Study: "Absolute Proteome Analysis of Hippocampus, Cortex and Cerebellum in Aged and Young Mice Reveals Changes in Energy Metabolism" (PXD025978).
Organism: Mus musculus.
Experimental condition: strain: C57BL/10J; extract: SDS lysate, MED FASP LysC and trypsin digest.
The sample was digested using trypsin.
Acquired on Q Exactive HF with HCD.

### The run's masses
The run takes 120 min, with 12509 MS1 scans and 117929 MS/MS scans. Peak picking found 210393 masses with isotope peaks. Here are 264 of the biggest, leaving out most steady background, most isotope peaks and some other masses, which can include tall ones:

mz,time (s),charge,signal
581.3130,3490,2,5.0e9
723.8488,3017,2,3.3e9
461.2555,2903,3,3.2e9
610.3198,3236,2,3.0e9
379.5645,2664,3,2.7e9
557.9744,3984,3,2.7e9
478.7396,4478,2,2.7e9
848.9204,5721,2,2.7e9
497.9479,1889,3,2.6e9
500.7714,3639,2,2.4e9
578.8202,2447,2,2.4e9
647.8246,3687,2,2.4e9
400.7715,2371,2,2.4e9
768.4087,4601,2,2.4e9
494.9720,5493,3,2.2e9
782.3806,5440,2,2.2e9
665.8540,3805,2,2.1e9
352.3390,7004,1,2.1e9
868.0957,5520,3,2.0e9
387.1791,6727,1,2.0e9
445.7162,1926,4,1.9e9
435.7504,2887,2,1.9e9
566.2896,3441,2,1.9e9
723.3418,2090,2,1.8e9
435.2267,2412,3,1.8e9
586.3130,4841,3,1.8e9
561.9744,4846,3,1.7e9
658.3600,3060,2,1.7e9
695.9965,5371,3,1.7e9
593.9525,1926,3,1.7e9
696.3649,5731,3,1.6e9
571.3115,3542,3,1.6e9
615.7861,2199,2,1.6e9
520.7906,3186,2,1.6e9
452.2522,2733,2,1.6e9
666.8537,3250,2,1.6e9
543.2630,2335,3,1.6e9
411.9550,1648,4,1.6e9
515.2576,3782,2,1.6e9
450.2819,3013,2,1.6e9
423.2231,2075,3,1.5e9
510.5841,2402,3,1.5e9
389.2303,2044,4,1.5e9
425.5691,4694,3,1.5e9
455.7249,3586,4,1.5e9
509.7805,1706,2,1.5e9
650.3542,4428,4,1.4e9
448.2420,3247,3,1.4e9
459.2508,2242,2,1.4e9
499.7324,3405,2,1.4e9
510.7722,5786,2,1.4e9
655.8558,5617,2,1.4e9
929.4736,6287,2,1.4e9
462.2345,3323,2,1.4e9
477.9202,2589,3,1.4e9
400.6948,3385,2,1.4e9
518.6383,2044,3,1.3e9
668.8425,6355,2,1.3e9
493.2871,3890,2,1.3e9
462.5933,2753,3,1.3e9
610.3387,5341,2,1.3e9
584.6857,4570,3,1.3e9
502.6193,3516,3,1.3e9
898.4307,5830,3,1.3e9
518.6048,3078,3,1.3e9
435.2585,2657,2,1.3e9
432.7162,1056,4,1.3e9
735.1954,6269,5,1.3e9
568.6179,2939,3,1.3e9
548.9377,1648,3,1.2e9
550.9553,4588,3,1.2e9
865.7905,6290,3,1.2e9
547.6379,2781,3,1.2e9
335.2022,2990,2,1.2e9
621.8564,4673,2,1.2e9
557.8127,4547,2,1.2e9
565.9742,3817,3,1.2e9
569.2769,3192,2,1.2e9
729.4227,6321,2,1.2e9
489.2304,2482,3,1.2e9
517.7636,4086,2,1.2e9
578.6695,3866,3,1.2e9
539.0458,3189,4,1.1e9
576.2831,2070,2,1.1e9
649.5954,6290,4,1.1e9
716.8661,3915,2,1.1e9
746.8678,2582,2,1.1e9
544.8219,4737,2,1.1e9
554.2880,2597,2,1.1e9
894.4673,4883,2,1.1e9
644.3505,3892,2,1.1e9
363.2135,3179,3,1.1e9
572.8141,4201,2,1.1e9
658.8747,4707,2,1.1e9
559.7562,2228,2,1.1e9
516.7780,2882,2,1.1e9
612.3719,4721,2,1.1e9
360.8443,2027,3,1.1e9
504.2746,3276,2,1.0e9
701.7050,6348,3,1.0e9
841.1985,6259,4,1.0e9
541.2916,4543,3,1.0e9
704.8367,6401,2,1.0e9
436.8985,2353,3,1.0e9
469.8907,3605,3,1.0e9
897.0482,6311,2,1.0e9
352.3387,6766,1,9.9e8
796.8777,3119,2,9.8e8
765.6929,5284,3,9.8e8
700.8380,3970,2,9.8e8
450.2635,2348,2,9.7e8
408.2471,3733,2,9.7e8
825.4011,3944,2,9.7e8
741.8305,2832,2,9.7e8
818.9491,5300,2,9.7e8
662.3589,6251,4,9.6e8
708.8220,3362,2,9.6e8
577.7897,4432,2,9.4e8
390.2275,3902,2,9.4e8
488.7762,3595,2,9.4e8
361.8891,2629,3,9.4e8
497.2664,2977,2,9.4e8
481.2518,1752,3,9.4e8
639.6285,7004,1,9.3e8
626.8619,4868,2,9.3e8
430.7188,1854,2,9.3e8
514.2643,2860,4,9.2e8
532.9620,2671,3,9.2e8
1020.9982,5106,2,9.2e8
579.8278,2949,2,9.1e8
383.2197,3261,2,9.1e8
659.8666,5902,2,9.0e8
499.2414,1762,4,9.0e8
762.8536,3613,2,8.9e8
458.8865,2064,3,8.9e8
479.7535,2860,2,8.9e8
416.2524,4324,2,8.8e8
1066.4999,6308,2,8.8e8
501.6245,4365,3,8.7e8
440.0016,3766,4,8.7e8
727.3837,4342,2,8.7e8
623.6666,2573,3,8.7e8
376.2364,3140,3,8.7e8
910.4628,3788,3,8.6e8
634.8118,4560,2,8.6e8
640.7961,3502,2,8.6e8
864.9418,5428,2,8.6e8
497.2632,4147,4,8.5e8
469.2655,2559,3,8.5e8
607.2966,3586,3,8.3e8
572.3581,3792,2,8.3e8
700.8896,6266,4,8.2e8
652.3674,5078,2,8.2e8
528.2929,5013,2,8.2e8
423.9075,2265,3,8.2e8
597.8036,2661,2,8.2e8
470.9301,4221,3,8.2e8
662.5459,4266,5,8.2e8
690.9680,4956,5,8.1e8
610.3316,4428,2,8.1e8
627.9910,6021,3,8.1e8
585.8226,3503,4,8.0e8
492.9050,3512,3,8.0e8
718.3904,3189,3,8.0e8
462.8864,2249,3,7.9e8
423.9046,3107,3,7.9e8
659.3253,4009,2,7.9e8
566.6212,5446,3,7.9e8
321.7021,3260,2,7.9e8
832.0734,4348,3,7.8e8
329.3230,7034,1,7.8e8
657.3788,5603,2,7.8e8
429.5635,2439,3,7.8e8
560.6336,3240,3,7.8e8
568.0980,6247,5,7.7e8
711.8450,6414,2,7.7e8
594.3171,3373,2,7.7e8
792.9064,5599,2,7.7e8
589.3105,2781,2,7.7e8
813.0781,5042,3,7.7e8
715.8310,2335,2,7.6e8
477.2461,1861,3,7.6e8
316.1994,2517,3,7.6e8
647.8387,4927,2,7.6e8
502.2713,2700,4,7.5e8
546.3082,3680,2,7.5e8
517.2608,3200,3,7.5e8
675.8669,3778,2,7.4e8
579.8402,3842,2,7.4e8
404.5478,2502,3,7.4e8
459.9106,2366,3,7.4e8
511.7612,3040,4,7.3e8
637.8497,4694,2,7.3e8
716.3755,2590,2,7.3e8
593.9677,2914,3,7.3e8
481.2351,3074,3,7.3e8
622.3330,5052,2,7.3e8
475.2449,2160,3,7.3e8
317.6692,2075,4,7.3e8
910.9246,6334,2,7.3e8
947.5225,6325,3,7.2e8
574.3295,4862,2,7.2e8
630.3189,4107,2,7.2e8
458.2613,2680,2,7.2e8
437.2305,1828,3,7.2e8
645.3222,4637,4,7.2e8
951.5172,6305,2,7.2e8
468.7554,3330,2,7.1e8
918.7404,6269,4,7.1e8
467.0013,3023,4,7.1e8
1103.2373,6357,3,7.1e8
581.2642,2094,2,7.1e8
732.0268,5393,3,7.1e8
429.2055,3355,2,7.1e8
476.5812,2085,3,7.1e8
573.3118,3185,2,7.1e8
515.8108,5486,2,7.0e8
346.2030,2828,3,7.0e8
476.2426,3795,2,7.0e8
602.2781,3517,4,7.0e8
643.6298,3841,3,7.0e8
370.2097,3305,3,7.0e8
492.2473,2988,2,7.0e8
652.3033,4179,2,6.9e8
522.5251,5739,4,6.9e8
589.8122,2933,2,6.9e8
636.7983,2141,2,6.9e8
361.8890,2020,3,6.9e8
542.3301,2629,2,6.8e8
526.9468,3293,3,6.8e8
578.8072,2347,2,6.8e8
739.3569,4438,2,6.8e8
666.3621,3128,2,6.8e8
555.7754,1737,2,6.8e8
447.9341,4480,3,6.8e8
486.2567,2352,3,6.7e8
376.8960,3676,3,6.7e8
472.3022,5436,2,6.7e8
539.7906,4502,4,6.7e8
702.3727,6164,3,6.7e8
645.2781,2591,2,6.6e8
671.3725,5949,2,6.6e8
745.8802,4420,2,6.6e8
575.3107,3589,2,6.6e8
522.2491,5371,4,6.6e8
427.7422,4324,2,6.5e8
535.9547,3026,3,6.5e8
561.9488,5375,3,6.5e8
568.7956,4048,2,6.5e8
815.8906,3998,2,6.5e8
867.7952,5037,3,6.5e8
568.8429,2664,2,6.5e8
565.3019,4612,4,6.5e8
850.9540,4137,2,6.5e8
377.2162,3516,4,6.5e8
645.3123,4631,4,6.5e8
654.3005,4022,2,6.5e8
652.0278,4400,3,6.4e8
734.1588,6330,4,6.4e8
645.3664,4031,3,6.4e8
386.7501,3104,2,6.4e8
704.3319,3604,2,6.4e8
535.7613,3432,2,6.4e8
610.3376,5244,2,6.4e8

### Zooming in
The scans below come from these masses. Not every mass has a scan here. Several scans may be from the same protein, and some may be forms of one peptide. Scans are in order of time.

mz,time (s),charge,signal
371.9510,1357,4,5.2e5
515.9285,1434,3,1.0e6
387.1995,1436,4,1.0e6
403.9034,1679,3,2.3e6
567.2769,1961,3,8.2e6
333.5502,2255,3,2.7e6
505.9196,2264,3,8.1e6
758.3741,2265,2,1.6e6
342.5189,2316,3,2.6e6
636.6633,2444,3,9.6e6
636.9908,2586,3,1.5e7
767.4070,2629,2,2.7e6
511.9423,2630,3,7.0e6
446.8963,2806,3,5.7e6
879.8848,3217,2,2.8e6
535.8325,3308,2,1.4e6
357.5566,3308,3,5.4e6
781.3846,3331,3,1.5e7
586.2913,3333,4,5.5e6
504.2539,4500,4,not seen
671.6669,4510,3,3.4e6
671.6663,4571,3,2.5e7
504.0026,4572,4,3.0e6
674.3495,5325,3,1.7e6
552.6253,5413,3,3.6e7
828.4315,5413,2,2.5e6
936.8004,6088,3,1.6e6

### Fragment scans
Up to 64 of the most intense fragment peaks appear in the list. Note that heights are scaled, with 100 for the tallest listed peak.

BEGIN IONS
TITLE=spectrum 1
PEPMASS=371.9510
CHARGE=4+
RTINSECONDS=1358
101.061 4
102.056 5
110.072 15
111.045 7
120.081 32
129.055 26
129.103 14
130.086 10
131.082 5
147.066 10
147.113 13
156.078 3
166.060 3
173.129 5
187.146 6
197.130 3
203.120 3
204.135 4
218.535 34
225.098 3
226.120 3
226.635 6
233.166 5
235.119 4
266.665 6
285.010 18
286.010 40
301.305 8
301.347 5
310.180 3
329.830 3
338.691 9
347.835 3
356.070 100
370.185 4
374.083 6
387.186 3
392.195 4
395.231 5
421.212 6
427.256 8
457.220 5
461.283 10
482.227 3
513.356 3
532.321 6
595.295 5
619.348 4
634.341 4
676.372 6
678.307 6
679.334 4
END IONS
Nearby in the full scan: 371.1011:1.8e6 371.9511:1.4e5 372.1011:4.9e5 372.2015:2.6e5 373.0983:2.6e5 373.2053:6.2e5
Assignments: y1 +K (147.113) | y4 +SAR (461.283) | y5 +A (532.321) | y5^2+ (266.665) | y6 +S (619.348) | y6^2+ (310.180) | y7 +G (676.372) | y7^2+ (338.691) | y8^2+ +L (395.231) | y1-18 (129.103) | y1-17 (130.086) | H immonium (110.072)
Interpretation: AAHSIDTLGSASARK, probability 99%
Protein: Acyl-CoA dehydrogenase family member 11 (Acad11, Q80XL6)

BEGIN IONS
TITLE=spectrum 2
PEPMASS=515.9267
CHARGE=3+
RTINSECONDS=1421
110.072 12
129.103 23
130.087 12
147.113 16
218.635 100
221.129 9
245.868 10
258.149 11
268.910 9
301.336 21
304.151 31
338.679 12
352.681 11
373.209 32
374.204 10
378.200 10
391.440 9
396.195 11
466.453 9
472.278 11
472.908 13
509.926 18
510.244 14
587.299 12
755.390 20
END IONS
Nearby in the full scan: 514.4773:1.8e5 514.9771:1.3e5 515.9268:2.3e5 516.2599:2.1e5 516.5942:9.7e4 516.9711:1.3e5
Assignments: y1 +K (147.113) | y3 +PE (373.209) | y4 +V (472.278) | y5 +D (587.299) | y7 +PA (755.390) | y7^2+ (378.200) | b4 (510.244) | b5^2+ +P (304.151) | b6^2+ +P (352.681) | b7^2+ +S (396.195) | y1-18 (129.103) | y1-17 (130.087) | y2-18 (258.149) | prec-18^3+ (509.926) | H immonium (110.072)
Interpretation: SHREPPSPADVPEK, probability 99%
Protein: Phosphofurin acidic cluster sorting protein 2 (Pacs2, Q3V3Q7)

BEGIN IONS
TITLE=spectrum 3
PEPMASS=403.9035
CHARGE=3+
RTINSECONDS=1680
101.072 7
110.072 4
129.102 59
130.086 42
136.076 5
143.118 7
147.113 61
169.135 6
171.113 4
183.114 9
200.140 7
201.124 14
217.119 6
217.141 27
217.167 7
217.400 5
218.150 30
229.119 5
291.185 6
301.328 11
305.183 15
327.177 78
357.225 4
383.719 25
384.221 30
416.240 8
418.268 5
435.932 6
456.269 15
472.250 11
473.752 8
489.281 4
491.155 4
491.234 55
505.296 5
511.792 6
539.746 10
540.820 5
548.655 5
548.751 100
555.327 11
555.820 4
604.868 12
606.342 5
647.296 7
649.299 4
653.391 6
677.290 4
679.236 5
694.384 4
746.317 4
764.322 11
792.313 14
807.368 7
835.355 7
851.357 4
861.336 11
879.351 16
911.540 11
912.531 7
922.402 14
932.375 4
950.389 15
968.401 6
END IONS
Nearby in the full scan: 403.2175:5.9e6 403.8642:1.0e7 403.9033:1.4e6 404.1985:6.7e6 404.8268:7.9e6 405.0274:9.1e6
Assignments: y1 +K (147.113) | y2 +A (218.150) | y8 (911.540) | y8^2+ (456.269) | y10^2+ +AQ (555.820) | b2 +VA (171.113) | y1-18 (129.102) | y1-17 (130.086) | y2-18 (200.140) | y2-17 (201.124) | a2 (143.118) | internal-PPRTLE (694.384) | Q immonium (101.072)
Interpretation: VAQPPRTLEAK, probability 85%
Protein: Formin-2 (Fmn2, Q9JL04)

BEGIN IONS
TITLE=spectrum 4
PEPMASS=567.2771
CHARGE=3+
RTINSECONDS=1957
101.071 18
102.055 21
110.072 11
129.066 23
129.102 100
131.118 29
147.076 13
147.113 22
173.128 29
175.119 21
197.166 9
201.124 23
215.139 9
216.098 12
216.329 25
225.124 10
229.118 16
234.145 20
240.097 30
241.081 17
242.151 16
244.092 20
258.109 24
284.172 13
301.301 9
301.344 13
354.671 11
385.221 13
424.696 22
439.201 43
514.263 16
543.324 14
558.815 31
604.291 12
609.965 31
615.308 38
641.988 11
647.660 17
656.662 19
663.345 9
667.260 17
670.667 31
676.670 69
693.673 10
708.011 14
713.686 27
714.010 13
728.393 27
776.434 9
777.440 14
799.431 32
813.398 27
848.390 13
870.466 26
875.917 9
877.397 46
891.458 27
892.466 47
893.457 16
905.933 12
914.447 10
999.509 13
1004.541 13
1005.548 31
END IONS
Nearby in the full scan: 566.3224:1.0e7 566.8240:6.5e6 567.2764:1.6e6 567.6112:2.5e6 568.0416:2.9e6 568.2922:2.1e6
Assignments: y1 +K (147.113) | y2 +H (284.172) | y3 +T (385.221) | y4 +E (514.263) | y5 +T (615.308) | y6 +L (728.393) | y7 +A (799.431) | y8 +A (870.466) | y9 +E (999.509) | b2 +ID (229.118) | y1-18 (129.102) | a2 (201.124) | Q immonium (101.071) | E immonium (102.055) | H immonium (110.072)
Interpretation: IDQESQEAALTETHK, probability 99%
Protein: Formin-2 (Fmn2, Q9JL04)

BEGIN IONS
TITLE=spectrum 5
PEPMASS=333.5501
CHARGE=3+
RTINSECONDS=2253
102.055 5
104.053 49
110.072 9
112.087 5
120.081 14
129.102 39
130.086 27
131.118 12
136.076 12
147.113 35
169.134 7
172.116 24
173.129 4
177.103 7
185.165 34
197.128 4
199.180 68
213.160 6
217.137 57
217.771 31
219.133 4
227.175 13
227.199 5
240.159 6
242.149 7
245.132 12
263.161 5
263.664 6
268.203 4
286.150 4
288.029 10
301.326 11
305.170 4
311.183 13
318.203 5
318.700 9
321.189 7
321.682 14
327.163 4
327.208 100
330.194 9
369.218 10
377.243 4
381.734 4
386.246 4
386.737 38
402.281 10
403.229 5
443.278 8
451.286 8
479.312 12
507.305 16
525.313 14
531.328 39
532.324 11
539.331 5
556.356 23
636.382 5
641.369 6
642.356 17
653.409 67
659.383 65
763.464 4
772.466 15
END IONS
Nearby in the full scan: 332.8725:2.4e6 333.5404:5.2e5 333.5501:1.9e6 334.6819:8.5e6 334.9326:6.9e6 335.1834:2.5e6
Assignments: y1 +K (147.113) | y3 +RV (402.281) | y4 +E (531.328) | y5 +Q (659.383) | y5^2+ (330.194) | y6 +L (772.466) | y6^2+ (386.737) | y7^2+ +I (443.278) | b2 +LI (227.175) | y1-18 (129.102) | y1-17 (130.086) | y5-18 (641.369) | y5-17 (642.356) | y5-18^2+ (321.189) | y5-17^2+ (321.682) | b4-17 (451.286) | a2 (199.180) | E immonium (102.055) | R-17 immonium (112.087)
Interpretation: LILQERVK, probability 95%
Protein: Formin-2 (Fmn2, Q9JL04) (or a close relative)

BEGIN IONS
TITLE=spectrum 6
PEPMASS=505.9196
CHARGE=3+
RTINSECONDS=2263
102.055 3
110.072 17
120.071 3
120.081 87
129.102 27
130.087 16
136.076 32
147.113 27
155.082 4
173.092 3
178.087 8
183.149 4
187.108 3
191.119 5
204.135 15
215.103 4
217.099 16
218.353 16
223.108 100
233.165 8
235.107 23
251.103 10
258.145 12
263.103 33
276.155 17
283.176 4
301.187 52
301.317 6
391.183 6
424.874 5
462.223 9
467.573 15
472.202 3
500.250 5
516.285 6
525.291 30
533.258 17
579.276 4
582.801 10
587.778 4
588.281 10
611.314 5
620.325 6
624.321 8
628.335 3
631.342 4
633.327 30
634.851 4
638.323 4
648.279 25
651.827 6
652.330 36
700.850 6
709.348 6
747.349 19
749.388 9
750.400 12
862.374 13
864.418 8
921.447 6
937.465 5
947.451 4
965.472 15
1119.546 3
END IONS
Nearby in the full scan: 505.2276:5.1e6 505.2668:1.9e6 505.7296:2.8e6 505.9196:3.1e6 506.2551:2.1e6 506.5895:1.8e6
Assignments: y1 +K (147.113) | y2 +G (204.135) | y3 +P (301.187) | y7 (631.342) | y10^2+ +YRV (525.291) | y11^2+ +D (582.801) | y12^2+ +T (633.327) | b2 +SY (251.103) | y1-18 (129.102) | y1-17 (130.087) | y2-17 (187.108) | y3-18 (283.176) | y10-18^2+ (516.285) | y12-18^2+ (624.321) | a2 (223.108) | prec-17^3+ (500.250) | internal-VGT (258.145) | Y immonium (136.076)
Interpretation: SYTDYRVGTATPGK, probability 99%
Protein: 1,4-alpha-glucan-branching enzyme (Gbe1, Q9D6Y9)
Probably mixed in: FDVDAADEK (2+, m/z 505.23): b2 (263.103) | y2 (276.155) | y3 (391.183) | y4 (462.223) | y5 (533.258) | y6 (648.279) | y7 (747.349) | y8 (862.374)

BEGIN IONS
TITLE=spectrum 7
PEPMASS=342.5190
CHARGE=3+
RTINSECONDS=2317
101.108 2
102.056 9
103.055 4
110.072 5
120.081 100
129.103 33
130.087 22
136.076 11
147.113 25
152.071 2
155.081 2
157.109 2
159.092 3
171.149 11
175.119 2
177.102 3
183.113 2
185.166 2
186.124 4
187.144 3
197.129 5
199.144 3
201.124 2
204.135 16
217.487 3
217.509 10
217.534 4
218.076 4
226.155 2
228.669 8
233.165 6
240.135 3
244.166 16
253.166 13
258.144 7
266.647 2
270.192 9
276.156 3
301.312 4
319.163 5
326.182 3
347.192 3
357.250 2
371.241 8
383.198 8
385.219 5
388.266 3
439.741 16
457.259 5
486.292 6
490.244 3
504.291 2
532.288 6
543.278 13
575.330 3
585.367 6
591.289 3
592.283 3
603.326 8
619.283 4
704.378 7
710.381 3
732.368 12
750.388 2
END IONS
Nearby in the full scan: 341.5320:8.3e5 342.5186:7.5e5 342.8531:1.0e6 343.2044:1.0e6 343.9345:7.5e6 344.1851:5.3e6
Assignments: none
Interpretation: unknown

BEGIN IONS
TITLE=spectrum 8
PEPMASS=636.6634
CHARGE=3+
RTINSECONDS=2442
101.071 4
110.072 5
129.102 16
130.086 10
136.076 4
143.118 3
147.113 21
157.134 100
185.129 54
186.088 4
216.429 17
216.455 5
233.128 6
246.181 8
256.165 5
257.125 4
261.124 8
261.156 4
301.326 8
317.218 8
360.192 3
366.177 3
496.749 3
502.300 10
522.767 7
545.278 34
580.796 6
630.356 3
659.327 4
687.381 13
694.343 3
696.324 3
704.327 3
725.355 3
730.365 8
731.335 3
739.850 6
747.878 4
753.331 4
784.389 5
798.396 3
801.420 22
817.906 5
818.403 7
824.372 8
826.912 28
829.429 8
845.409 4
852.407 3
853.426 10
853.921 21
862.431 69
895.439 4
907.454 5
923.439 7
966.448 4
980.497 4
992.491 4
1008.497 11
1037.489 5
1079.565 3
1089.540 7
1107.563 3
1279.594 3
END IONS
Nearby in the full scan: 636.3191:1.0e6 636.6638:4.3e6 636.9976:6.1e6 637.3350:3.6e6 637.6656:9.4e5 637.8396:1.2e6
Assignments: y1 +K (147.113) | y2 +V (246.181) | y3 +A (317.218) | y5 +GQ (502.300) | y6 +Q (630.356) | y7 +G (687.381) | y8 +N (801.420) | y14^2+ (747.878) | y15^2+ +T (798.396) | y16^2+ +G (826.912) | y17^2+ +A (862.431) | b2 +AL (185.129) | b3 +A (256.165) | b10 (1008.497) | b11 +V (1107.563) | y1-18 (129.102) | y1-17 (130.086) | y8-17 (784.389) | y16-18^2+ (817.906) | y17-18^2+ (853.426) | y17-17^2+ (853.921) | b8-18 (818.403) | b11-18 (1089.540) | b11-18^2+ (545.278) | a2 (157.134) | a10 (980.497) | a11 (1079.565) | internal-GQ (186.088) | internal-GQA (257.125) | Q immonium (101.071) | Y immonium (136.076)
Interpretation: ALAGTYRCTAVNGQGQAVK, probability 99%
Protein: Intercellular adhesion molecule 5 (Icam5, Q60625)
Probably mixed in: IAPYVAHNFNK (2+, m/z 637.34): y2 (261.156) | y5 (659.327) | y6 (730.365) | y7 (829.429) | y8 (992.491)

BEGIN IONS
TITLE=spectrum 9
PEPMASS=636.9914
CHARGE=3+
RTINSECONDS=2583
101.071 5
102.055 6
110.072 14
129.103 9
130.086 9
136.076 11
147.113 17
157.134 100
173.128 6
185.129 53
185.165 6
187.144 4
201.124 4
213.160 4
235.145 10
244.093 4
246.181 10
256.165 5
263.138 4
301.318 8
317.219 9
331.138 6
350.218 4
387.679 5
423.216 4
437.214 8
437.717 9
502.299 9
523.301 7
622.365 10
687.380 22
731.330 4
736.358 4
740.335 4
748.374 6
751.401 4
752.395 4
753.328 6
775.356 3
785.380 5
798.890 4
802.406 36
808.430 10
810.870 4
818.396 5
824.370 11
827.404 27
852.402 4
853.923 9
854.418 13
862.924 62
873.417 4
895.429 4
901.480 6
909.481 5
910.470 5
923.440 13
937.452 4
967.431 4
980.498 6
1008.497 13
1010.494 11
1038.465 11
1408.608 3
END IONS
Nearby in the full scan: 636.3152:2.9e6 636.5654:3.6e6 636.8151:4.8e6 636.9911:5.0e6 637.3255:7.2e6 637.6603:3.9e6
Relative to scan 8, this peptide measures about 0.98 Da heavier. Shared peaks include that scan's b2, b3, b10, y1, y2, y3, y5 and y7. Moved by the same mass, divided by the ion's charge: scan 8's y8 to 802.406, y14^2+ to 748.374, y15^2+ to 798.890, y16^2+ to 827.404, y17^2+ to 862.924.
Assignments: y1 +K (147.113) | y2 +V (246.181) | y3 +A (317.219) | y5 +GQ (502.299) | y7 +GQ (687.380) | y8 +N(+0.98) (802.406) | y9 +V (901.480) | y14^2+ (748.374) | y15^2+ +T (798.890) | y16^2+ +G (827.404) | y17^2+ +A (862.924) | b2 +AL (185.129) | b3 +A (256.165) | b9 (937.452) | b10 +A (1008.497) | y1-18 (129.103) | y1-17 (130.086) | y8-17 (785.380) | y17-18^2+ (853.923) | y17-17^2+ (854.418) | y18-18^2+ (910.470) | b8-18 (818.396) | b18-17^2+ (873.417) | a2 (157.134) | a10 (980.498) | Q immonium (101.071) | Y immonium (136.076)
Interpretation: ALAGTYRCTAVN(+0.98)GQGQAVK, probability 99%
Protein: Intercellular adhesion molecule 5 (Icam5, Q60625)

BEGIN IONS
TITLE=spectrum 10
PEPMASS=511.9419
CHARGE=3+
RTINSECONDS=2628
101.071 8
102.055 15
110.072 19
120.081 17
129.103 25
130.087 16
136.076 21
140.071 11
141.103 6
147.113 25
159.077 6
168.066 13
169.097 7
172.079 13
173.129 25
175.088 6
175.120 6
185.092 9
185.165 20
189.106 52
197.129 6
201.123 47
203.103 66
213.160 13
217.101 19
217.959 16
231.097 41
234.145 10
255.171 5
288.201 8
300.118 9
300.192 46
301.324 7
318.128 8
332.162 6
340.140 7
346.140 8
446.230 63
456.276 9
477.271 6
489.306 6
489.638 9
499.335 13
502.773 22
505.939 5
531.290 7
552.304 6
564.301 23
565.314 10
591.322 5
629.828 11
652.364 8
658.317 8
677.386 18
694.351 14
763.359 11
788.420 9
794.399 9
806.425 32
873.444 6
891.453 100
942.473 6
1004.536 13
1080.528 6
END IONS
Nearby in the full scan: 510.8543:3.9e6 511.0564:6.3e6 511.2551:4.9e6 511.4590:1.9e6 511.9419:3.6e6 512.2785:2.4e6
Assignments: y1 +K (147.113) | y2 +S (234.145) | y7 (794.399) | y8 +P (891.453) | y8^2+ (446.230) | y9 +I (1004.536) | y9^2+ (502.773) | y10^2+ +V (552.304) | y12^2+ +SL (652.364) | b2 +TE (231.097) | b3 +S (318.128) | b13^2+ (694.351) | y1-18 (129.103) | y1-17 (130.087) | y4-17^2+ (217.101) | y8-18 (873.444) | b3-18 (300.118) | a2 (203.103) | prec-18^3+ (505.939) | internal-SL-28 (173.129) | internal-PS (185.092) | internal-LV-28 (185.165) | internal-SL (201.123) | internal-LV (213.160) | internal-SLV (300.192) | internal-PSTRSE (658.317) | E immonium (102.055)
Interpretation: TESLVIPSTRSESK, probability 99%
Protein: Phosphofurin acidic cluster sorting protein 2 (Pacs2, Q3V3Q7)

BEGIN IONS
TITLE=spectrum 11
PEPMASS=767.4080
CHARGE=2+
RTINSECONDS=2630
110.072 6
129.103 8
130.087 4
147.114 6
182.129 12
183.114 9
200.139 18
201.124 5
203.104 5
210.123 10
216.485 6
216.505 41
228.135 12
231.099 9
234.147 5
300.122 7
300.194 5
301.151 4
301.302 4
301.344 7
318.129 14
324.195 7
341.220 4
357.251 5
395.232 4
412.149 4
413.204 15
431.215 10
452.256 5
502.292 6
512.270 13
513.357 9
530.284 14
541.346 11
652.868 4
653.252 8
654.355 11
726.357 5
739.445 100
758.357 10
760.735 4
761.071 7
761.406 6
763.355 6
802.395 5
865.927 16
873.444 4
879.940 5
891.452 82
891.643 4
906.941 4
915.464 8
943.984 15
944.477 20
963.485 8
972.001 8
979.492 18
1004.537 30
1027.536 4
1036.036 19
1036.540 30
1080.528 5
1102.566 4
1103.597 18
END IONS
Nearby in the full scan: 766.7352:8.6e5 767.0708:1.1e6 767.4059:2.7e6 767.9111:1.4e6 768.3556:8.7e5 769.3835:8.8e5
Same neutral mass as scan 10, at another charge and at about the same time. The peaks in common include scan 10's b2, b3, y1, y2, y8 and y9.
Assignments: y1 +K (147.114) | y2 +S (234.147) | y8 (891.452) | y9 +I (1004.537) | y10 +V (1103.597) | b2 +TE (231.099) | b3 +S (318.129) | b4 +L (431.215) | b5 +V (530.284) | y1-18 (129.103) | y1-17 (130.087) | y8-18 (873.444) | b3-18 (300.122) | b4-18 (413.204) | b5-18 (512.270) | a2 (203.104) | a5 (502.292) | internal-SLV (300.194)
Interpretation: TESLVIPSTRSESK, probability 99%
Protein: Phosphofurin acidic cluster sorting protein 2 (Pacs2, Q3V3Q7)

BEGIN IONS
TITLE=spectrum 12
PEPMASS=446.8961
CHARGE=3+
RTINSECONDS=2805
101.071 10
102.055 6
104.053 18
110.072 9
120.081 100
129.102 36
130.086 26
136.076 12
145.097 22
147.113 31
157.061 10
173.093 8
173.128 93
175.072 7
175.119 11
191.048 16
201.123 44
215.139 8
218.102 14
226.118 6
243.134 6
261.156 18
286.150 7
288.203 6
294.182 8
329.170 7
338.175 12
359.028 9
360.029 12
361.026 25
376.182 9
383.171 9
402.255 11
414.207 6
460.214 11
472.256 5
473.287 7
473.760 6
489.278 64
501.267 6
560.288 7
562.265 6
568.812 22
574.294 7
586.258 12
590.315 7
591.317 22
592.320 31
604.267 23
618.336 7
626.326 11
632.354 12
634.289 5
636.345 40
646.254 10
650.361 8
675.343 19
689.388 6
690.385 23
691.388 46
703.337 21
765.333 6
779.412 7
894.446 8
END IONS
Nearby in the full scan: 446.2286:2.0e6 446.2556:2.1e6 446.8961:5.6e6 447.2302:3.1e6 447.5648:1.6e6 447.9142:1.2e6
Assignments: y1 +R (175.119) | y2 +L (288.203) | y4 +SN (489.278) | y5 +F (636.345) | y10^2+ (568.812) | y11^2+ +D (626.326) | b6 (604.267) | b7 +V (703.337) | y4-17 (472.256) | y5-18 (618.336) | b6-18 (586.258) | b9-18^2+ (460.214) | a2 (175.072) | a7 (675.343) | F immonium (120.081)
Interpretation: SDSRASVFSNLR, probability 99%
Protein: Formin-2 (Fmn2, Q9JL04)

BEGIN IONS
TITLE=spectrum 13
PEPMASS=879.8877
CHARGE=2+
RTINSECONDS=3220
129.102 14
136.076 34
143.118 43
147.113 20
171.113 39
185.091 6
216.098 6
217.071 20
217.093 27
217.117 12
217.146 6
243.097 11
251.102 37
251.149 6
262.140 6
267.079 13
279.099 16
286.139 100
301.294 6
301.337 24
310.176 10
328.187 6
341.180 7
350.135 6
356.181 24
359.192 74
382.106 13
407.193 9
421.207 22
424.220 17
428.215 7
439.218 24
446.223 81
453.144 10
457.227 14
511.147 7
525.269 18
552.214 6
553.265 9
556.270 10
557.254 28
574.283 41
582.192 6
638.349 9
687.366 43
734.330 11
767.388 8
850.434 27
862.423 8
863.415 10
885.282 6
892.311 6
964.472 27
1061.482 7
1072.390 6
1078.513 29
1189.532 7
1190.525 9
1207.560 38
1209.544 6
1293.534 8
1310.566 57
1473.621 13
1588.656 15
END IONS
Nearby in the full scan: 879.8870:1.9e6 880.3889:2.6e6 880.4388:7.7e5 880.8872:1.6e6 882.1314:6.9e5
Assignments: y1 +K (147.113) | y2 +D (262.140) | y3 +P (359.192) | y4 +S (446.223) | y5 +Q (574.283) | y6 +I (687.366) | y7 +Y (850.434) | y8 +N (964.472) | y9 +N (1078.513) | y10 +E (1207.560) | y11 +C (1310.566) | y12 +Y (1473.621) | y13 +D (1588.656) | b2 +VA (171.113) | b3 +D (286.139) | b5 +YC (552.214) | y1-18 (129.102) | y3-18 (341.180) | y4-18 (428.215) | y5-18 (556.270) | y5-17 (557.254) | y9-17 (1061.482) | y10-17 (1190.525) | y11-17 (1293.534) | b8-17 (892.311) | a2 (143.118) | internal-SP (185.091) | internal-QS (216.098) | internal-DY-28 (251.102) | internal-YC (267.079) | internal-DY (279.099) | internal-ADY (350.135) | internal-DYC (382.106) | internal-ADYC (453.144) | internal-DYCE (511.147) | Y immonium (136.076)
Interpretation: VADYCENNYIQSPDK, probability 99%
Protein: Abl interactor 2 (Abi2, P62484)

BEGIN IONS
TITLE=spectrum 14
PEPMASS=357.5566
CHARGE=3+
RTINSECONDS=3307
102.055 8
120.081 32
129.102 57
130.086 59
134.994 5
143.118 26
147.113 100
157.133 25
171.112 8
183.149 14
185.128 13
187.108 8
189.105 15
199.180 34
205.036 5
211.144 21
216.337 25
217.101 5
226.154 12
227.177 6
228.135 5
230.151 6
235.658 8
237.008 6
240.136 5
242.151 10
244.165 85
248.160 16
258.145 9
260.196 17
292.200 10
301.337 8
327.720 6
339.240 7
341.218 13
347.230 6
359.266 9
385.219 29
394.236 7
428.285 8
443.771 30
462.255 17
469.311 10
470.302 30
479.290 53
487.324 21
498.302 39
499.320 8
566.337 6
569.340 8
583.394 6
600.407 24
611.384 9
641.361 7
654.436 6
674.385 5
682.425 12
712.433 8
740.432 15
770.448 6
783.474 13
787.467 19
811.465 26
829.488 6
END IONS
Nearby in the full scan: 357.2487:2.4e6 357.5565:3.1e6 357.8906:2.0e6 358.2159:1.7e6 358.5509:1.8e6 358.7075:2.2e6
Assignments: y1 +K (147.113) | y5 (674.385) | y6 +L (787.467) | y6^2+ (394.236) | y7^2+ +V (443.771) | y8^2+ +A (479.290) | b2 +LA (185.128) | b6 (682.425) | y1-18 (129.102) | y1-17 (130.086) | y2-18 (258.145) | a2 (157.133) | E immonium (102.055)
Interpretation: LAVLRELEK, probability 95%
Protein: Phosphofurin acidic cluster sorting protein 2 (Pacs2, Q3V3Q7)
Probably mixed in: IRDLLDVTK (3+, m/z 358.22): y2 (248.160) | y3 (347.230) | b3 (385.219) | y4 (462.255) | b4 (498.302) | b5 (611.384)

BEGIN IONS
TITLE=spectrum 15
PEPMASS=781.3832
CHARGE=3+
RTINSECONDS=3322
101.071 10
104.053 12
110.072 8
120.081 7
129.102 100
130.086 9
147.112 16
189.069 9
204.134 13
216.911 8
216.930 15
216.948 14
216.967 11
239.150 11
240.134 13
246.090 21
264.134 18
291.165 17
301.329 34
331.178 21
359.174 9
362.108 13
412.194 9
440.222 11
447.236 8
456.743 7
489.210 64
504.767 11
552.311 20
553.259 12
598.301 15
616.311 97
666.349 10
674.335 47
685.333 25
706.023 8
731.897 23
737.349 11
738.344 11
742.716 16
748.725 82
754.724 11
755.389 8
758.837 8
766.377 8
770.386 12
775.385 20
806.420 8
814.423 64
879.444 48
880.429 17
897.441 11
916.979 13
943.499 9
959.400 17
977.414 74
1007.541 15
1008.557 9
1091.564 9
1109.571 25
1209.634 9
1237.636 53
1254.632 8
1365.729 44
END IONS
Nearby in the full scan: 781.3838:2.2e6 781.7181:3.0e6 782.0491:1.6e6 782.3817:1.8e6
Assignments: y1 +K (147.112) | y2 +G (204.134) | y3 +S (291.165) | y6 +PPM (616.311) | y9 +PPS(+79.97) (977.414) | y9^2+ (489.210) | y10^2+ +K (553.259) | b2 +MG (189.069) | b3 +G (246.090) | b4 +L (359.174) | b8 (814.423) | b10^2+ +PP (504.767) | b11 +T (1109.571) | b12 +Q (1237.636) | b13 +K (1365.729) | b14^2+ +P (731.897) | y1-18 (129.102) | y1-17 (130.086) | y6-18 (598.301) | y7-98 (685.333) | y9-98 (879.444) | y9-18 (959.400) | y9-98^2+ (440.222) | y10-98 (1007.541) | y18-98^2+ (943.499) | b9-18^2+ (447.236) | b11-18 (1091.564) | a4 (331.178) | a12 (1209.634) | prec-98^3+ (748.725) | prec-18^3+ (775.385) | internal-PPS(+79.97) (362.108) | internal-PPTQK (552.311) | Q immonium (101.071) | M immonium (104.053)
Interpretation: MGGLPRTTPPTQKPPS(+79.97)PPMSGK, probability 99%
Protein: Abl interactor 2 (Abi2, P62484)

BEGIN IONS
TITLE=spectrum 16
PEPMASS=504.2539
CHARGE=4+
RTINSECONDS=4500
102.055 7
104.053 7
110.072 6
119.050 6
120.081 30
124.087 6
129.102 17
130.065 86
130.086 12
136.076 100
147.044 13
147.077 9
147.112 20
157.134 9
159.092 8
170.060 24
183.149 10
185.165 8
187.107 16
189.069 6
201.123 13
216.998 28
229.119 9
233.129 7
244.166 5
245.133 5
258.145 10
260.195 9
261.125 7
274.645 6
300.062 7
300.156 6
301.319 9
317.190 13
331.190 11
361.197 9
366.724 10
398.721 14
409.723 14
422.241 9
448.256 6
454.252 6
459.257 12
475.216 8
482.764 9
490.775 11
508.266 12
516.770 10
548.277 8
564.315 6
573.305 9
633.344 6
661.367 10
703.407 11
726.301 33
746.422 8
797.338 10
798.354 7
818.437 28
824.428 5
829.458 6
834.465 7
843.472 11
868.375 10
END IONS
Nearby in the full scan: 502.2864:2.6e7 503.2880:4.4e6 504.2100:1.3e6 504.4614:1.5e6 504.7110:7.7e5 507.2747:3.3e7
Assignments: y1 +K (147.112) | y6 (703.407) | y7 +D (818.437) | y7^2+ (409.723) | y8^2+ +V (459.257) | y9^2+ +D (516.770) | y10^2+ +L (573.305) | b3 +RGF (361.197) | b4 +F (508.266) | b6 +CD (726.301) | b7 +A (797.338) | b8 +A (868.375) | y1-18 (129.102) | y1-17 (130.086) | internal-ALD (300.156) | E immonium (102.055) | F immonium (120.081)
Interpretation: RGFFCDAALDVDGETLRK selected as M+1, probability 99%
Protein: Intercellular adhesion molecule 5 (Icam5, Q60625)

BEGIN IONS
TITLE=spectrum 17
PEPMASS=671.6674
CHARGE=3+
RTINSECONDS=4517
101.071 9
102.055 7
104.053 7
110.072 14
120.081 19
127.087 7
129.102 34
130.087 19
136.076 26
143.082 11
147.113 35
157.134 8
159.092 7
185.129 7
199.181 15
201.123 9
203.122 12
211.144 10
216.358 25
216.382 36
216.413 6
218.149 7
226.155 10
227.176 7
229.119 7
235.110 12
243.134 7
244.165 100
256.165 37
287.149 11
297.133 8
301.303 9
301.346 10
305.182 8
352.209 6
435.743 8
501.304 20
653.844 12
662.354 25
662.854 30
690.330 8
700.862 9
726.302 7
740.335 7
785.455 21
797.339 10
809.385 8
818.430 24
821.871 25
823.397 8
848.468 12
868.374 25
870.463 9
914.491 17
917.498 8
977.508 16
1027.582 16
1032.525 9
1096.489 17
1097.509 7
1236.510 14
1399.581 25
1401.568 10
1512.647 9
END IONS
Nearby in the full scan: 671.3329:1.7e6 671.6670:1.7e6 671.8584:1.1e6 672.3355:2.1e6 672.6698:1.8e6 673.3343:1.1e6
Assignments: y1 +K (147.113) | y6^2+ (352.209) | y7 +D (818.430) | y8 +V (917.498) | y9 +D (1032.525) | b6 (726.302) | b7 +A (797.339) | b8 +A (868.374) | b10 +LD (1096.489) | y1-18 (129.102) | y1-17 (130.087) | b5-18^2+ (297.133) | E immonium (102.055) | F immonium (120.081)
Interpretation: RGFFCDAALDVDGETLRK, probability 90%
Protein: Intercellular adhesion molecule 5 (Icam5, Q60625)

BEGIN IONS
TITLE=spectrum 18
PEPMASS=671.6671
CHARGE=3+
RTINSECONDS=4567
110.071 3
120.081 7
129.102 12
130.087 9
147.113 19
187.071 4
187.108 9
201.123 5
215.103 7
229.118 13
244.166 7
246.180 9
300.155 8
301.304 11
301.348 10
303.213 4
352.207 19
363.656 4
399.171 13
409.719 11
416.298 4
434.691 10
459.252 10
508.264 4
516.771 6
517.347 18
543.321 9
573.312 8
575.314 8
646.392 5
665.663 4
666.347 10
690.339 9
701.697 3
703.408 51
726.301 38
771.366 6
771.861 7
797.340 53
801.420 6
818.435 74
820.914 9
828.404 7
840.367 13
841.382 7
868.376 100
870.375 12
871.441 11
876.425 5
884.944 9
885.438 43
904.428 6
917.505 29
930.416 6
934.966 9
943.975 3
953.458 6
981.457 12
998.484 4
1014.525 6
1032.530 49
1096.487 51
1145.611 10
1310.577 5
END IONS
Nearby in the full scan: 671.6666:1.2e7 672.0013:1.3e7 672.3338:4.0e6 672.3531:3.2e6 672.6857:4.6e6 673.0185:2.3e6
Same precursor as scan 17. Shared peaks include that scan's b7, b8, b10, y1, y6^2+, y7, y8 and y9.
Assignments: y1 +K (147.113) | y2 +R (303.213) | y3 +L (416.298) | y4 +T (517.347) | y5 +E (646.392) | y6 +G (703.408) | y6^2+ (352.207) | y7 +D (818.435) | y7^2+ (409.719) | y8 +V (917.505) | y8^2+ (459.252) | y9 +D (1032.530) | y9^2+ (516.771) | y10 +L (1145.611) | y10^2+ (573.312) | b4 (508.264) | b6 +CD (726.301) | b6^2+ (363.656) | b7 +A (797.340) | b7^2+ (399.171) | b8 +A (868.376) | b8^2+ (434.691) | b9 +L (981.457) | b10 +D (1096.487) | b12 +VD (1310.577) | y1-18 (129.102) | y1-17 (130.087) | y7-17 (801.420) | y9-18 (1014.525) | a9 (953.458) | prec-18^3+ (665.663) | internal-DA (187.071) | internal-DV-28 (187.108) | internal-LD-28 (201.123) | internal-DV (215.103) | internal-LD (229.118) | internal-ALD (300.155) | F immonium (120.081)
Interpretation: RGFFCDAALDVDGETLRK, probability 99%
Protein: Intercellular adhesion molecule 5 (Icam5, Q60625)

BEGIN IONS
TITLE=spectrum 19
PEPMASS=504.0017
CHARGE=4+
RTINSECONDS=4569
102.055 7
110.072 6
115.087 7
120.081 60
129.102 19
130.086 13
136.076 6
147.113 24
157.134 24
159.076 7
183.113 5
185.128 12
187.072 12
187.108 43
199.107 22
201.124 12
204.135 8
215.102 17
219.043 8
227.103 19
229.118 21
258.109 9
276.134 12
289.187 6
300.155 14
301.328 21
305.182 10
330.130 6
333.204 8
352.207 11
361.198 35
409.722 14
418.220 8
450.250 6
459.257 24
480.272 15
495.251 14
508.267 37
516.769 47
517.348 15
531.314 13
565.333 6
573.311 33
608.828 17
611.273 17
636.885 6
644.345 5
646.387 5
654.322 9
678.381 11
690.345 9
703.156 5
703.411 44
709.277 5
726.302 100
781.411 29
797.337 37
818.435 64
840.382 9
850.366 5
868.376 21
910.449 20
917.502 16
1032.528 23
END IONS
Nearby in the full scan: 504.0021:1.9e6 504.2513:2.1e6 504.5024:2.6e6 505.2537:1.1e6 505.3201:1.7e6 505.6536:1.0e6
Same neutral mass as scan 18, in a different charge state and at about the same time. Recurring here: scan 18's y6^2+, y7, y7^2+, y8, y8^2+, y9, y9^2+ and y10^2+.
Assignments: y1 +K (147.113) | y4 +TLR (517.348) | y5 +E (646.387) | y6 +G (703.411) | y6^2+ (352.207) | y7 +D (818.435) | y7^2+ (409.722) | y8 +V (917.502) | y8^2+ (459.257) | y9 +D (1032.528) | y9^2+ (516.769) | y10^2+ +L (573.311) | y11^2+ +A (608.828) | y12^2+ +A (644.345) | b3 +RGF (361.198) | b4 +F (508.267) | b5 +C (611.273) | b6 +D (726.302) | b7 +A (797.337) | b8 +A (868.376) | y1-18 (129.102) | y1-17 (130.086) | y8-18^2+ (450.250) | b6-17 (709.277) | b8-18 (850.366) | a3 (333.204) | a4 (480.272) | a8 (840.382) | internal-AL-28 (157.134) | internal-DA-28 (159.076) | internal-AL (185.128) | internal-DA (187.072) | internal-DV-28 (187.108) | internal-LD-28 (201.124) | internal-DV (215.102) | internal-CD (219.043) | internal-LD (229.118) | internal-DAA (258.109) | internal-ALD (300.155) | internal-DVD (330.130) | E immonium (102.055) | F immonium (120.081)
Interpretation: RGFFCDAALDVDGETLRK, probability 99%
Protein: Intercellular adhesion molecule 5 (Icam5, Q60625)

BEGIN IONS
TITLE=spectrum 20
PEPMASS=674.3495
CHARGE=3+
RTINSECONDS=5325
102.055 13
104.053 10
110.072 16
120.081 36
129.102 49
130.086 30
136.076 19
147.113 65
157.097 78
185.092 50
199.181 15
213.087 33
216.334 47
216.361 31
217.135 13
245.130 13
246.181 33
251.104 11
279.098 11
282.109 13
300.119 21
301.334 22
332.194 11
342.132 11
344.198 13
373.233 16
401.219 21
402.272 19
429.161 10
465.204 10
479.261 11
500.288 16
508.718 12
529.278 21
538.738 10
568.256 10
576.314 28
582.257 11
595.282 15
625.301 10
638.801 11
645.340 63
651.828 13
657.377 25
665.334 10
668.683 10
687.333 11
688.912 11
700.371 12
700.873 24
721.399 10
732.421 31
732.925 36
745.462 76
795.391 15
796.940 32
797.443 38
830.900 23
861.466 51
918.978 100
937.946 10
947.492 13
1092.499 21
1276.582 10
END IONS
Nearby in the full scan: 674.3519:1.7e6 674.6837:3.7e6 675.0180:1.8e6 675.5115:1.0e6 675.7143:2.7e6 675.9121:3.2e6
Assignments: y1 +K (147.113) | y2 +V (246.181) | y4 +GV (402.272) | y7 +PFV (745.462) | y7^2+ (373.233) | y12^2+ (688.912) | y13^2+ +S (732.421) | y14^2+ +E (796.940) | y15^2+ +E (861.466) | y16^2+ +D (918.978) | y17^3+ +P (645.340) | b2 +SP (185.092) | b3 +D (300.119) | b4 +E (429.161) | b9^2+ (508.718) | b10^2+ +F (582.257) | b11 +I (1276.582) | b11^2+ (638.801) | y1-18 (129.102) | y1-17 (130.086) | b3-18 (282.109) | a2 (157.097) | prec-17^3+ (668.683) | internal-PD (213.087) | internal-PF-28 (217.135) | internal-PF (245.130) | internal-PDE (342.132) | internal-PFV (344.198) | internal-PFVG (401.219) | internal-PFVGV (500.288) | E immonium (102.055) | F immonium (120.081) | y13^2+ isotope (732.925) | y14^2+ isotope (797.443)
Interpretation: SPDEESSQRFIPFVGVVK, probability 99%
Protein: Phosphofurin acidic cluster sorting protein 2 (Pacs2, Q3V3Q7)

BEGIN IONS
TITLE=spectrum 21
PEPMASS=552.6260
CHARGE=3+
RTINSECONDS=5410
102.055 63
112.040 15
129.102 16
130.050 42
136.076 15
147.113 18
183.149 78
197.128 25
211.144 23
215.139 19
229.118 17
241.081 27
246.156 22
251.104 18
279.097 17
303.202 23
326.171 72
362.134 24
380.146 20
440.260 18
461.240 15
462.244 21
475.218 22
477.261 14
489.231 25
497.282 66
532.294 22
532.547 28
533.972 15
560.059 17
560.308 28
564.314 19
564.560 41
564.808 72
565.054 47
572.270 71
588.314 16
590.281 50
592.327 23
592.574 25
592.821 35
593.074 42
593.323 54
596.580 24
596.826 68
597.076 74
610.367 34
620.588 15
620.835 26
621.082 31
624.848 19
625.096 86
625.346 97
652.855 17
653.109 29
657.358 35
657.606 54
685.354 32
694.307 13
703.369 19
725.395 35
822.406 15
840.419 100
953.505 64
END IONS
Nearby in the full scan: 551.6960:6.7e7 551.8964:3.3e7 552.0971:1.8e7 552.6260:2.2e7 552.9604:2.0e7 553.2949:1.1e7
Assignments: y1 +K (147.113) | y3 +GV (303.202) | y4 +H (440.260) | y5 +G (497.282) | y6 +I (610.367) | y7 +D (725.395) | y8 +D (840.419) | y9 +L (953.505) | b2 +PI (211.144) | b3 +D (326.171) | b4 +Y (489.231) | b5 +T (590.281) | b6 +I (703.369) | y1-18 (129.102) | y8-18 (822.406) | b5-18 (572.270) | b6-18 (685.354) | a2 (183.149) | a4 (461.240) | internal-DYT-18 (362.134) | internal-DYT (380.146) | Y immonium (136.076)
Interpretation: PIDYTILDDIGHGVK, probability 99%
Protein: Abl interactor 2 (Abi2, P62484)

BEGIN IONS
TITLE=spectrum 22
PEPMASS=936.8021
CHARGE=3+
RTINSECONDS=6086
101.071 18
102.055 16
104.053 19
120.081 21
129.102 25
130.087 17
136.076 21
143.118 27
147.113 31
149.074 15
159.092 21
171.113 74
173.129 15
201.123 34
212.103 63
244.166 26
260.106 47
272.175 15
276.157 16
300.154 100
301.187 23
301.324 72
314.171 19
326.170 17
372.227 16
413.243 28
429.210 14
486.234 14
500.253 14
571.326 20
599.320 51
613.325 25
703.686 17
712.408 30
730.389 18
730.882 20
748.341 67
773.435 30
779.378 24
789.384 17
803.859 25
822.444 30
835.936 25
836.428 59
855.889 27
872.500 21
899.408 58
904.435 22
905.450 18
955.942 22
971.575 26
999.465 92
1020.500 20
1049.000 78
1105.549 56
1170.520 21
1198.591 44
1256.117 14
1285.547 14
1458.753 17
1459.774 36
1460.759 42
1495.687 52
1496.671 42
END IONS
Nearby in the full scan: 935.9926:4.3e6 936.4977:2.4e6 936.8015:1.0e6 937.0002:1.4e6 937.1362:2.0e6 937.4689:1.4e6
Assignments: y1 +K (147.113) | y2 +P (244.166) | y3 +G (301.187) | y4 +A (372.227) | y8 (789.384) | y11 +HED (1170.520) | y12 +D (1285.547) | y14 +PI (1495.687) | y14^2+ (748.341) | y16^2+ +SQ (855.889) | y17^2+ +S (899.408) | y18^2+ +L (955.942) | y19^2+ +S (999.465) | y20^2+ +V (1049.000) | y21^2+ +I (1105.549) | y22^2+ +W (1198.591) | b2 +VA (171.113) | b3 +E (300.154) | b4 +I (413.243) | b5 +W (599.320) | b6 +I (712.408) | y1-18 (129.102) | y1-17 (130.087) | y15-17^2+ (803.859) | a2 (143.118) | a5 (571.326) | internal-SL-28 (173.129) | internal-SL (201.123) | internal-MQ (260.106) | internal-AEI (314.171) | internal-PID (326.170) | internal-EIW (429.210) | internal-AEIW (500.253) | Q immonium (101.071) | E immonium (102.055) | M immonium (104.053) | W immonium (159.092)
Interpretation: VAEIWIVSLSSQPIDHEDSAMQAGPK, probability 99%
Protein: Phosphofurin acidic cluster sorting protein 2 (Pacs2, Q3V3Q7)

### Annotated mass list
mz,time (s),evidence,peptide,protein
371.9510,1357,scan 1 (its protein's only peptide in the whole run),AAHSIDTLGSASARK,Acad11 (rests on one peptide)
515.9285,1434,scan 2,SHREPPSPADVPEK,Pacs2
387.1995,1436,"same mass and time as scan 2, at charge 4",SHREPPSPADVPEK,Pacs2
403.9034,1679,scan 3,VAQPPRTLEAK,Fmn2
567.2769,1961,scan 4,IDQESQEAALTETHK,Fmn2
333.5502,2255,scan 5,LILQERVK,Fmn2 (or a close relative)
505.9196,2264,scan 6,SYTDYRVGTATPGK,Gbe1
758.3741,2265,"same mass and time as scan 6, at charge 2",SYTDYRVGTATPGK,Gbe1
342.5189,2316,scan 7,no label,-
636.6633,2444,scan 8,ALAGTYRCTAVNGQGQAVK,Icam5
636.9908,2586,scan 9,ALAGTYRCTAVN(+0.98)GQGQAVK,Icam5
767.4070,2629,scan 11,TESLVIPSTRSESK,Pacs2
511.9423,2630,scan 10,TESLVIPSTRSESK,Pacs2
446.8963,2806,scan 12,SDSRASVFSNLR,Fmn2
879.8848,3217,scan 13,VADYCENNYIQSPDK,Abi2
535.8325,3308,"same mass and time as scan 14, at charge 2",LAVLRELEK,Pacs2
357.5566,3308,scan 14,LAVLRELEK,Pacs2
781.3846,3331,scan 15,MGGLPRTTPPTQKPPS(+79.97)PPMSGK,Abi2
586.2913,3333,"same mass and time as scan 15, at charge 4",MGGLPRTTPPTQKPPS(+79.97)PPMSGK,Abi2
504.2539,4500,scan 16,RGFFCDAALDVDGETLRK selected as M+1,Icam5
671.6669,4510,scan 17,RGFFCDAALDVDGETLRK,Icam5
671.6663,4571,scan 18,RGFFCDAALDVDGETLRK,Icam5
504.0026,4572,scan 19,RGFFCDAALDVDGETLRK,Icam5
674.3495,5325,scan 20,SPDEESSQRFIPFVGVVK,Pacs2
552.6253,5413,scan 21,PIDYTILDDIGHGVK,Abi2
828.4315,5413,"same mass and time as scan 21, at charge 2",PIDYTILDDIGHGVK,Abi2
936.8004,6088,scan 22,VAEIWIVSLSSQPIDHEDSAMQAGPK,Pacs2

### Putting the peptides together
- Scans 2, 10, 11, 14, 20 and 22: 5 peptides of Phosphofurin acidic cluster sorting protein 2 (Pacs2, Q3V3Q7). These scans cover residues 49-57, 136-161, 313-326, 385-398 and 634-651 of its 862 residues.
- Scans 3, 4, 5 and 12: 4 peptides of Formin-2 (Fmn2, Q9JL04). These scans cover residues 64-75, 709-719, 1478-1492 and 1538-1545 of its 1578 residues. 1 of the peptides could also come from a close relative.
- Scans 8, 9, 16, 17, 18 and 19: 2 peptides of Intercellular adhesion molecule 5 (Icam5, Q60625). These scans cover residues 379-396 and 463-481 of its 917 residues.
- Scans 13, 15 and 21: 3 peptides of Abl interactor 2 (Abi2, P62484). These scans cover residues 29-43, 140-154 and 162-183 of its 446 residues.